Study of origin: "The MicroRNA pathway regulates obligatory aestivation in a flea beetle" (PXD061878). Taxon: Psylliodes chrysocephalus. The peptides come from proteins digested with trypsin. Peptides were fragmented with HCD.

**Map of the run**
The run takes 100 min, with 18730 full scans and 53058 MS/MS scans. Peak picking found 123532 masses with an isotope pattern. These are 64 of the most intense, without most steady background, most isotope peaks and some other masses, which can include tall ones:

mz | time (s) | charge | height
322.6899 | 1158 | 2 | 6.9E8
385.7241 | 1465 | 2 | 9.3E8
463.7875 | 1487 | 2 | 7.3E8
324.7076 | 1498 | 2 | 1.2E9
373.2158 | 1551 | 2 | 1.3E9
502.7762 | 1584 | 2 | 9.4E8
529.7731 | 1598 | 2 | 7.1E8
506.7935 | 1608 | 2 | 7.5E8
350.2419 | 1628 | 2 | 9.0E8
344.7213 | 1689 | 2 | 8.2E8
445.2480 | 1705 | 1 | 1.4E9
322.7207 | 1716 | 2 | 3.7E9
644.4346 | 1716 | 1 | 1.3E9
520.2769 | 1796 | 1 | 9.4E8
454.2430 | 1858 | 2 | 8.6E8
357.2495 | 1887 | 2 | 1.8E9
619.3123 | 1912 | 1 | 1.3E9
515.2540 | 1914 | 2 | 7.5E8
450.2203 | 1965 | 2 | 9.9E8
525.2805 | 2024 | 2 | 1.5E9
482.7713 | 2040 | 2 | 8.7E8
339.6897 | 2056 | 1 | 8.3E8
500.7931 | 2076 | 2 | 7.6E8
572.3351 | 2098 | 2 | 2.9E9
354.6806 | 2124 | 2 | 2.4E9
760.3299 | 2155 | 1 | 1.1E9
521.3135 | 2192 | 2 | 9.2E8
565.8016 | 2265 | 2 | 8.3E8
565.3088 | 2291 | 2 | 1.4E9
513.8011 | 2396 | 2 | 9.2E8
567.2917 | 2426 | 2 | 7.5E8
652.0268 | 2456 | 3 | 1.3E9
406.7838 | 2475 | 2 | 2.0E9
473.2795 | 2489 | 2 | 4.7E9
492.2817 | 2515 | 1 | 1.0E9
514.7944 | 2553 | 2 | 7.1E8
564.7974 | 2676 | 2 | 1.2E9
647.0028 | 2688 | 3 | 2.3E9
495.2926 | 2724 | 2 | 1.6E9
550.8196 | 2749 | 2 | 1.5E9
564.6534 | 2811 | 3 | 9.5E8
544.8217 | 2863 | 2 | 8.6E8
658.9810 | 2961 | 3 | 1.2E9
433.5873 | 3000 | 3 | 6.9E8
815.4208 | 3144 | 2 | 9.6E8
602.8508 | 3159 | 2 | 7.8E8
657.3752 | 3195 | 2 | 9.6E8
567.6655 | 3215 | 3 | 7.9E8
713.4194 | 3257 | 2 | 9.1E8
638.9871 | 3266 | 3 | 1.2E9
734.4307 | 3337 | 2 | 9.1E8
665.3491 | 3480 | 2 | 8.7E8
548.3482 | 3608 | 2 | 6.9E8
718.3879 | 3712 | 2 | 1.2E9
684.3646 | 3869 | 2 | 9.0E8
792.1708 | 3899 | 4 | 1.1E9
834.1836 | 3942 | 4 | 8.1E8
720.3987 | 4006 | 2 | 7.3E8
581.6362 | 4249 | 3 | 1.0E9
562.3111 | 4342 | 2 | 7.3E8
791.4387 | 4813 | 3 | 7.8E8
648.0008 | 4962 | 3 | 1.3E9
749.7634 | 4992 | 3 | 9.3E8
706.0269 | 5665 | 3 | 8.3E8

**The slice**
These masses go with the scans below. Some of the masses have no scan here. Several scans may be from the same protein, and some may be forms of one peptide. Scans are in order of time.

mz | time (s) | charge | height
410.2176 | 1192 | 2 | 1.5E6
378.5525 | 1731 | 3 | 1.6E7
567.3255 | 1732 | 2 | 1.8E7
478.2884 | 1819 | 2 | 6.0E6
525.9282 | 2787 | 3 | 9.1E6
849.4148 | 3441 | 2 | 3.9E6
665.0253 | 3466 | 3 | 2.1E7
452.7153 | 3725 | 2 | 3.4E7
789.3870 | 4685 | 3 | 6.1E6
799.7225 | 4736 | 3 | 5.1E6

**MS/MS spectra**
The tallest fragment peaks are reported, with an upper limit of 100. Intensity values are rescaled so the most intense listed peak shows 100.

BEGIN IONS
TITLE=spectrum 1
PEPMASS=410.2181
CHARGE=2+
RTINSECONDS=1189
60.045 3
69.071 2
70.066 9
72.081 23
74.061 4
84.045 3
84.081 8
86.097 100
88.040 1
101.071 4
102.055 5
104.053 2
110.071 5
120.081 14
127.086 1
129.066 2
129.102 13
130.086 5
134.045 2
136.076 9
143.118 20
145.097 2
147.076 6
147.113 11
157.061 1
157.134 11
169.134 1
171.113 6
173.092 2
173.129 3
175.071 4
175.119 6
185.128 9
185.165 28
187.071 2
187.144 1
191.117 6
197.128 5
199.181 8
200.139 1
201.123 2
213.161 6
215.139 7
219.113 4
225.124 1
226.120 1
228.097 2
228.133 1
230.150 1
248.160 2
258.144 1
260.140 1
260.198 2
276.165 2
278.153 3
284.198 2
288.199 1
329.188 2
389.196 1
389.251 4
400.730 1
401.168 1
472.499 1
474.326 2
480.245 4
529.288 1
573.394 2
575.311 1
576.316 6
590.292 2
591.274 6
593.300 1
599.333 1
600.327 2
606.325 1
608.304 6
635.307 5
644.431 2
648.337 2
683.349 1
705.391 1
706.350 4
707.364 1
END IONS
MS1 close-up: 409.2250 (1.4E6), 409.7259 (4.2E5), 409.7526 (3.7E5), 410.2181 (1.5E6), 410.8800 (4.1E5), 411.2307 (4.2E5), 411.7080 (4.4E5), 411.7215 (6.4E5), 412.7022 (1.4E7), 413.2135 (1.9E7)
Possible identities:
1) IAVEEMK [95%]
Source protein: Pseudouridine-5'-phosphatase (PSYICH_LOCUS3958, A0A9P0G771)
Labelled peaks: 147.113: y1 +K, 278.153: y2 +M, 635.307: y5 +VEE, 706.350: y6 +A, 185.128: b2 +IA, 284.198: b3 +V, 129.102: y1-H2O, 130.086: y1-NH3, 260.140: y2-H2O, 157.134: a2, 72.081: immonium V, 84.045: immonium E-H2O, 84.081: immonium K-NH3, 86.097: immonium L/I, 102.055: immonium E, 104.053: immonium M

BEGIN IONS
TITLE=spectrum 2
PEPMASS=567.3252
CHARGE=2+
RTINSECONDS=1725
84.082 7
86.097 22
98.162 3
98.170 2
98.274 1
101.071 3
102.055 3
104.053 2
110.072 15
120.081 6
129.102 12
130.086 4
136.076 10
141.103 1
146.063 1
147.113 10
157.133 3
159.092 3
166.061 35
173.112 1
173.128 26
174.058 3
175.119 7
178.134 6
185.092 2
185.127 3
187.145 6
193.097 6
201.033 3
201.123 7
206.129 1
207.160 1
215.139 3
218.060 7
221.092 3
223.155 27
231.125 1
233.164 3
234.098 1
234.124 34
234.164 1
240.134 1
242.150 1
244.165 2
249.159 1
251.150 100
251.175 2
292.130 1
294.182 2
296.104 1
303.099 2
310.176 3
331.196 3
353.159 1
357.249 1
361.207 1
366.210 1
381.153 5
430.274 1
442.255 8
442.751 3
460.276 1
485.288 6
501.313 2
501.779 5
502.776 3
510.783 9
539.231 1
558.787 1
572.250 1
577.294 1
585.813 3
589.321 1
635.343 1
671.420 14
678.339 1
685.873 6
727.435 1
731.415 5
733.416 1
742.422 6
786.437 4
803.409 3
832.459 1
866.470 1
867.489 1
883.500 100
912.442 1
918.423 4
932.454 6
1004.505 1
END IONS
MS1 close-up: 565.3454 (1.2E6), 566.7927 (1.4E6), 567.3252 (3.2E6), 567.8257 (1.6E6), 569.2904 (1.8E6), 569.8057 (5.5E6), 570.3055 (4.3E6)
Possible identities:
1) LHPDGLAALAR [99%]
Source protein: Uncharacterized protein (PSYICH_LOCUS2717, A0A9P0CF01)
Labelled peaks: 175.119: y1 +R, 430.274: y4 +ALA, 501.313: y5 +A, 671.420: y7 +GL, 883.500: y9 +PD, 442.255: y9 2+, 510.783: y10 2+ +H, 251.150: b2 +LH, 866.470: y9-NH3, 501.779: y10-H2O 2+, 223.155: a2, 157.133: int. LA-CO, 185.127: int. LA, 242.150: int. GLA, 86.097: immonium L/I, 110.072: immonium H

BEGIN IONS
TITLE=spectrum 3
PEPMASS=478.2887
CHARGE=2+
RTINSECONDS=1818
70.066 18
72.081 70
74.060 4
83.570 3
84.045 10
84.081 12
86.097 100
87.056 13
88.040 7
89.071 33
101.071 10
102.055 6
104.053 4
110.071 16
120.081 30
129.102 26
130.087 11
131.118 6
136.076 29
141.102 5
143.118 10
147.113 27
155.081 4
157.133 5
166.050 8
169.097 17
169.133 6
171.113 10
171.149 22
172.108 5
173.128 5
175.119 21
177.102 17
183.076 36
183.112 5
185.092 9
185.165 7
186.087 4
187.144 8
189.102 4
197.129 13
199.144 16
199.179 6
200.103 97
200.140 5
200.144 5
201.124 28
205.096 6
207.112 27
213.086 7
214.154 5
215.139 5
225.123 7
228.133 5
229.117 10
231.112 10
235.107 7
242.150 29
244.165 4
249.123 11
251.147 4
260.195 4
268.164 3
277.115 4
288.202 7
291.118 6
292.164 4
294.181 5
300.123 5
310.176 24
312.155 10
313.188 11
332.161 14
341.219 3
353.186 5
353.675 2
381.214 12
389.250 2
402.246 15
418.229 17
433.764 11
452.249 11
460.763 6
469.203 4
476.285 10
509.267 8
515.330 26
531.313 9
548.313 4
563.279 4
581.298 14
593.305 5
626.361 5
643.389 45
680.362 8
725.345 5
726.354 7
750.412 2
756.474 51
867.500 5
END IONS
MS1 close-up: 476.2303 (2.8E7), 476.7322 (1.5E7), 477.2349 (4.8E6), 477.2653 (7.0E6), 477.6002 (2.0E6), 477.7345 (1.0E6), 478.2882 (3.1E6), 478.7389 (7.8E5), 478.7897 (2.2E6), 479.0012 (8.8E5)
Possible identities:
1) AQIQINLR [99%]
Source protein: Uncharacterized protein (PSYICH_LOCUS4816, A0A9P0CSK5)
Labelled peaks: 175.119: y1 +R, 288.202: y2 +L, 402.246: y3 +N, 515.330: y4 +I, 643.389: y5 +Q, 756.474: y6 +I, 200.103: b2 +AQ, 313.188: b3 +I, 626.361: y5-NH3, 867.500: y7-NH3, 183.076: b2-NH3, 172.108: a2, 341.219: int. INL, 84.045: immonium Q-NH3, 86.097: immonium L/I, 87.056: immonium N, 101.071: immonium Q

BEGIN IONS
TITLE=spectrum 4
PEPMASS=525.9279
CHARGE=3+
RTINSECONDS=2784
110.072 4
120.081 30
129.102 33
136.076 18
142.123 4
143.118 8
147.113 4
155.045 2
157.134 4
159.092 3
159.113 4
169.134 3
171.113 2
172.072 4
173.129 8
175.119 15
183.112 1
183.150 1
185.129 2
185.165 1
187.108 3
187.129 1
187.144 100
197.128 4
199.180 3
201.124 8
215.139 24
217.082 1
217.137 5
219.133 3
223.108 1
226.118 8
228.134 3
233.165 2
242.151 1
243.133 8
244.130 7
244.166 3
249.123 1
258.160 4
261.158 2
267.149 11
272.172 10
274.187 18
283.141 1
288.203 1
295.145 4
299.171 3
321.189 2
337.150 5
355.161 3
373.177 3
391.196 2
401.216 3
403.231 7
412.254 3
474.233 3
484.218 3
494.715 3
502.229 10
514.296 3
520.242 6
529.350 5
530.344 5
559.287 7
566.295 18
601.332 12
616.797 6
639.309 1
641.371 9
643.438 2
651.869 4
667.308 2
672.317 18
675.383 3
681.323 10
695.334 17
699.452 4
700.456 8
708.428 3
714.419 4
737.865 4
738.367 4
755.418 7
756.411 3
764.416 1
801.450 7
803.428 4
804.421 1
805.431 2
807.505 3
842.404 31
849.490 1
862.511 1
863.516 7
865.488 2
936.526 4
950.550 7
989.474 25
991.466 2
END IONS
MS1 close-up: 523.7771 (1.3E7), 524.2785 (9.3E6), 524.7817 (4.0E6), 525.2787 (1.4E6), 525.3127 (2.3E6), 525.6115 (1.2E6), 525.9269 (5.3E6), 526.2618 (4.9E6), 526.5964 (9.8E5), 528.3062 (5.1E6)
Possible identities:
1) TLEDKFFEYEVR [99%]
Source protein: Uncharacterized protein (PSYICH_LOCUS2717, A0A9P0CF01)
Labelled peaks: 175.119: y1 +R, 274.187: y2 +V, 403.231: y3 +E, 566.295: y4 +Y, 695.334: y5 +E, 842.404: y6 +F, 989.474: y7 +F, 559.287: y8 2+ +K, 616.797: y9 2+ +D, 681.323: y10 2+ +E, 737.865: y11 2+ +L, 215.139: b2 +TL, 672.317: y10-H2O 2+, 197.128: b2-H2O, 187.144: a2, 243.133: int. LE, 244.130: int. DK, 267.149: int. FF-CO, 295.145: int. FF, 391.196: int. DKF, 520.242: int. EDKF, 120.081: immonium F, 136.076: immonium Y, 738.367: y11 2+ iso1

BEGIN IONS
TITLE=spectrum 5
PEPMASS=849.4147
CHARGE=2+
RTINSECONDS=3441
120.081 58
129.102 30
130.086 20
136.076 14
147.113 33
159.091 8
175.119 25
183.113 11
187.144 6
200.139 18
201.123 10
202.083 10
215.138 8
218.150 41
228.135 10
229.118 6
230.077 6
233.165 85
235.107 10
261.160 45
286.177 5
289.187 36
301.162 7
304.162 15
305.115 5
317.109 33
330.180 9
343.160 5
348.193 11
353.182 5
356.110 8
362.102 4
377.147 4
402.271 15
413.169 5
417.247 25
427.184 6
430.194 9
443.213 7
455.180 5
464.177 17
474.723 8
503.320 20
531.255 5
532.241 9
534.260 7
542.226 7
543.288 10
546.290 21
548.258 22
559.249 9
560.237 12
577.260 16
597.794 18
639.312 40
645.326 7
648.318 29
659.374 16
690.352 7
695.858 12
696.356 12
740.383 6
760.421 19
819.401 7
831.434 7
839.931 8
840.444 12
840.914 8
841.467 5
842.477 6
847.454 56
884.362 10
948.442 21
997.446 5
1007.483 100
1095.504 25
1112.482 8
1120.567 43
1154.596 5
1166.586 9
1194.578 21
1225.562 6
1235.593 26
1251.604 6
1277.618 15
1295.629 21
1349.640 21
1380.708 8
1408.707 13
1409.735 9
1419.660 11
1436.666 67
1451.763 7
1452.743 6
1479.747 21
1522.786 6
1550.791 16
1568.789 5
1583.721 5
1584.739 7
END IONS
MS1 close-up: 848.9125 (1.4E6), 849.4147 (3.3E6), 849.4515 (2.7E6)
Possible identities:
1) IFSNDLC(cam)STLELER at M+1 [99%]
Source protein: Uncharacterized protein (PSYICH_LOCUS4816, A0A9P0CSK5)
Labelled peaks: 175.119: y1 +R, 304.162: y2 +E, 417.247: y3 +L, 546.290: y4 +E, 659.374: y5 +L, 760.421: y6 +T, 847.454: y7 +S, 1007.483: y8 +C(cam), 1120.567: y9 +L, 1235.593: y10 +D, 1349.640: y11 +N, 1436.666: y12 +S, 1583.721: y13 +F, 261.160: b2 +IF, 348.193: b3 +S, 577.260: b5 +ND, 690.352: b6 +L, 330.180: b3-H2O, 559.249: b5-H2O, 560.237: b5-NH3, 233.165: a2, 187.144: int. TL-CO, 201.123: int. DL-CO, 202.083: int. SN, 215.138: int. TL, 229.118: int. DL, 230.077: int. ND, 235.107: int. FS, 317.109: int. SND, 343.160: int. NDL, 430.194: int. SNDL, 464.177: int. FSND, 120.081: immonium F

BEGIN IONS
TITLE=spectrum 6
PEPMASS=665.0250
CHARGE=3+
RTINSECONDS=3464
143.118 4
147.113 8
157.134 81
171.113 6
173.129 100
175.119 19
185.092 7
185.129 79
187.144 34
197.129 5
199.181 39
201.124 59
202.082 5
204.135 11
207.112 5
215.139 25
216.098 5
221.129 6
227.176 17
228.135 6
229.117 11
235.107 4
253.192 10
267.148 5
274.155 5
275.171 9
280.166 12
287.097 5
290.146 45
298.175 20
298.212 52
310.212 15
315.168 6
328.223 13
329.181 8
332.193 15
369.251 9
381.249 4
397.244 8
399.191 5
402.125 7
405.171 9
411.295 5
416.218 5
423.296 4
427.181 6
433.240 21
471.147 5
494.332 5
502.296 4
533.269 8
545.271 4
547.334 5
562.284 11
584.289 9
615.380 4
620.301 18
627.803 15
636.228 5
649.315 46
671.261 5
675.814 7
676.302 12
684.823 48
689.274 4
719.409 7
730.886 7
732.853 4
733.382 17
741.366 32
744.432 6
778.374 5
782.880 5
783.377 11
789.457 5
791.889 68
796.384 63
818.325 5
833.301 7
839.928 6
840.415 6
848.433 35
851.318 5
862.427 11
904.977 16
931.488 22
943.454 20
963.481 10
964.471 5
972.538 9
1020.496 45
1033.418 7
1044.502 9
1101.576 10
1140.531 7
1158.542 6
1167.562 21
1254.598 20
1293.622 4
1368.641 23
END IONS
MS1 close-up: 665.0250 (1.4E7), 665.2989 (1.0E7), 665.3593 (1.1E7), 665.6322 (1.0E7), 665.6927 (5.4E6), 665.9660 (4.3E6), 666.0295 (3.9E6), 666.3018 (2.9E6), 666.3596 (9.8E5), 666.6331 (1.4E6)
Possible identities:
1) AIIITINSFGTELSKDDR [99%]
Source protein: Uncharacterized protein (PSYICH_LOCUS2717, A0A9P0CF01)
Labelled peaks: 175.119: y1 +R, 290.146: y2 +D, 405.171: y3 +D, 533.269: y4 +K, 620.301: y5 +S, 733.382: y6 +L, 862.427: y7 +E, 963.481: y8 +T, 1020.496: y9 +G, 1167.562: y10 +F, 584.289: y10 2+, 1254.598: y11 +S, 627.803: y11 2+, 1368.641: y12 +N, 684.823: y12 2+, 741.366: y13 2+ +I, 791.889: y14 2+ +T, 848.433: y15 2+ +I, 904.977: y16 2+ +I, 185.129: b2 +AI, 298.212: b3 +I, 411.295: b4 +I, 675.814: y12-H2O 2+, 732.853: y13-NH3 2+, 782.880: y14-H2O 2+, 783.377: y14-NH3 2+, 494.332: b5-H2O, 157.134: a2, 173.129: int. LS-CO, 187.144: int. IT-CO, 197.129: int. IT-H2O, 199.181: int. II-CO, 201.124: int. LS, 202.082: int. NS, 207.112: int. SF-CO, 215.139: int. IT, 227.176: int. II, 228.135: int. IN, 235.107: int. SF, 310.212: int. IIT-H2O, 315.168: int. INS, 328.223: int. IIT, 329.181: int. TIN
Probably co-isolated: DIEDLELNLQK, charge 2, m/z 665.35; its peaks: 147.113: y1, 229.117: b2, 275.171: y2, 502.296: y4, 615.380: y5, 972.538: y8, 1101.576: y9

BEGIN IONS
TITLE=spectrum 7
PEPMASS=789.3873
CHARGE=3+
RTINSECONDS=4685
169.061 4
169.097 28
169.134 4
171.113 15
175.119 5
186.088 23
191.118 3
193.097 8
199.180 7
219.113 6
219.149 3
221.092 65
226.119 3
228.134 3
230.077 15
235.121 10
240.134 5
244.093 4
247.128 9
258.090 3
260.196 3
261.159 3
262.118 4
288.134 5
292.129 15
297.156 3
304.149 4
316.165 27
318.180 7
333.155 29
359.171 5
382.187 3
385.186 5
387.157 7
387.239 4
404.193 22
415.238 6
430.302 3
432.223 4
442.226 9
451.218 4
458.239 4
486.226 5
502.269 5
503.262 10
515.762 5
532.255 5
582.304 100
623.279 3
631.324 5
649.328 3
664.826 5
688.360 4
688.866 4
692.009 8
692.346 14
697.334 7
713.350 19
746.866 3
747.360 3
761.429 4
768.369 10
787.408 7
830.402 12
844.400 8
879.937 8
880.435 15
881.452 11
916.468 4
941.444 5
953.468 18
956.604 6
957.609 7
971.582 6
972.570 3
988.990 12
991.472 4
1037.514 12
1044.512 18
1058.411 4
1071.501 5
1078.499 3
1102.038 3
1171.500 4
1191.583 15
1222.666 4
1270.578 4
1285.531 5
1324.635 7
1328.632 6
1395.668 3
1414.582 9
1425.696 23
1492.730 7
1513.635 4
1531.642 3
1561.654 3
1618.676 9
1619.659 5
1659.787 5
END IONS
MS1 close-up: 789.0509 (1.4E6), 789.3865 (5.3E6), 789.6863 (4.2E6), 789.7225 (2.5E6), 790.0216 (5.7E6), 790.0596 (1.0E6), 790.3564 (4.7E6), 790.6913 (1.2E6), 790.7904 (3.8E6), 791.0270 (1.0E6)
Possible identities:
1) YGAPAFVSFPHFYLADPFYR at M+1 [99%]
Source protein: Uncharacterized protein (PSYICH_LOCUS4816, A0A9P0CSK5)
Labelled peaks: 175.119: y1 +R, 582.304: y4 +PFY, 697.334: y5 +D, 768.369: y6 +A, 881.452: y7 +L, 1044.512: y8 +Y, 1191.583: y9 +F, 1328.632: y10 +H, 664.826: y10 2+, 1425.696: y11 +P, 713.350: y11 2+, 1659.787: y13 +SF, 830.402: y13 2+, 879.937: y14 2+ +V, 953.468: y15 2+ +F, 988.990: y16 2+ +A, 692.009: y17 3+ +P, 221.092: b2 +YG, 292.129: b3 +A, 1037.514: b10, 432.223: y7-H2O 2+, 193.097: a2, 169.097: int. AP, 191.118: int. AF-CO, 219.113: int. AF, 226.119: int. GAP, 235.121: int. PH, 240.134: int. APA, 297.156: int. GAPA, 316.165: int. PAF, 318.180: int. AFV, 382.187: int. FPH, 502.269: int. PAFVS, 692.346: y17 3+ iso1, 880.435: y14 2+ iso1

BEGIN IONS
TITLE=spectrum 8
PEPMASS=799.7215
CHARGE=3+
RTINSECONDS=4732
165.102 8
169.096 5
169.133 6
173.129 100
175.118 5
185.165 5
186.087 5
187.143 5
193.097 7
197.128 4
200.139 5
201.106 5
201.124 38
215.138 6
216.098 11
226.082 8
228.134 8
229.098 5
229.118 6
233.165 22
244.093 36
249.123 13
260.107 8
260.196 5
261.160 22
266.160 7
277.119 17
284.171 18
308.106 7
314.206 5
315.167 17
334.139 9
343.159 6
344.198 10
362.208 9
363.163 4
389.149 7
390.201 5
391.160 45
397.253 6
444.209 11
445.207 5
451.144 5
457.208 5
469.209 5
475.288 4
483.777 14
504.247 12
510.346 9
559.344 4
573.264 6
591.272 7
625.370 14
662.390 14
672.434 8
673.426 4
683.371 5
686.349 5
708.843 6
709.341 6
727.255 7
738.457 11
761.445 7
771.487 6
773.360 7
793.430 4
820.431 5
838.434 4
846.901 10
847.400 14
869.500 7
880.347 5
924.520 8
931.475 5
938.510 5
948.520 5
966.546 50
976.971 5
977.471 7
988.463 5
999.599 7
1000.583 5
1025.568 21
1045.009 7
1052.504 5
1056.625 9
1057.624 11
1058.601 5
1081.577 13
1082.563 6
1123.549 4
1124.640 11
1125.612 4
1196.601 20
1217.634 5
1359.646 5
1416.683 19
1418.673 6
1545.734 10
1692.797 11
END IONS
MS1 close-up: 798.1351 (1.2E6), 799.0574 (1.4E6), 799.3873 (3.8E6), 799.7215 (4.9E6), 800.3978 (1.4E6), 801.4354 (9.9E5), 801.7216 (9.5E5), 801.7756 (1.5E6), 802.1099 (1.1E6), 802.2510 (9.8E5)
Possible identities:
1) TVNEFIFEGYDDPMLDLLHK at M+1 [99%]
Source protein: Uncharacterized protein (PSYICH_LOCUS4816, A0A9P0CSK5)
Labelled peaks: 284.171: y2 +HK, 397.253: y3 +L, 510.346: y4 +L, 625.370: y5 +D, 738.457: y6 +L, 869.500: y7 +M, 966.546: y8 +P, 483.777: y8 2+, 1081.577: y9 +D, 1196.601: y10 +D, 1359.646: y11 +Y, 1416.683: y12 +G, 708.843: y12 2+, 1545.734: y13 +E, 773.360: y13 2+, 1692.797: y14 +F, 846.901: y14 2+, 976.971: y16 2+ +FI, 201.124: b2 +TV, 315.167: b3 +N, 444.209: b4 +E, 591.272: b5 +F, 266.160: y2-H2O, 948.520: y8-H2O, 573.264: b5-H2O, 686.349: b6-H2O, 173.129: a2, 216.098: int. NE-CO, 226.082: int. NE-H2O, 229.118: int. LD, 233.165: int. FI-CO, 244.093: int. NE, 249.123: int. EF-CO, 261.160: int. FI, 277.119: int. EF, 334.139: int. FEG, 390.201: int. EFI, 391.160: int. NEF, 451.144: int. GYDD, 504.247: int. NEFI, 709.341: y12 2+ iso1, 847.400: y14 2+ iso1, 977.471: y16 2+ iso1

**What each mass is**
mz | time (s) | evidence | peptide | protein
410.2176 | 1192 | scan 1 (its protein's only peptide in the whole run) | IAVEEMK | Pseudouridine-5'-phosphatase (A0A9P0G771) (rests on one peptide)
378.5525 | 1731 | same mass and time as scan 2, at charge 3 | LHPDGLAALAR | Uncharacterized protein (A0A9P0CF01)
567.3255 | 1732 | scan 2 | LHPDGLAALAR | Uncharacterized protein (A0A9P0CF01)
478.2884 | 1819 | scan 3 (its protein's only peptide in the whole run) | AQIQINLR | Uncharacterized protein (A0A9P0CSK5) (rests on one peptide)
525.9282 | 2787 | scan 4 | TLEDKFFEYEVR | Uncharacterized protein (A0A9P0CF01)
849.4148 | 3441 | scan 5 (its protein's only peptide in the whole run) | IFSNDLC(cam)STLELER at M+1 | Uncharacterized protein (A0A9P0CSK5) (rests on one peptide)
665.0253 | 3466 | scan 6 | AIIITINSFGTELSKDDR | Uncharacterized protein (A0A9P0CF01)
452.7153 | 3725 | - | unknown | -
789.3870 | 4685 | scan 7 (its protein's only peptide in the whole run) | YGAPAFVSFPHFYLADPFYR at M+1 | Uncharacterized protein (A0A9P0CSK5) (rests on one peptide)
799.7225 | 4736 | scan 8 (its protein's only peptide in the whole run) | TVNEFIFEGYDDPMLDLLHK at M+1 | Uncharacterized protein (A0A9P0CSK5) (rests on one peptide)

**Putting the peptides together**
- Scans 2, 4 and 6: 3 peptides of Uncharacterized protein (PSYICH_LOCUS2717, A0A9P0CF01). These scans cover residues 83-100, 110-120 and 152-163 of its 214 residues.
- Scans 3, 5, 7 and 8: 4 peptides of Uncharacterized protein (PSYICH_LOCUS4816, A0A9P0CSK5). These scans cover residues 179-198, 280-293, 343-362 and 393-400 of its 488 residues.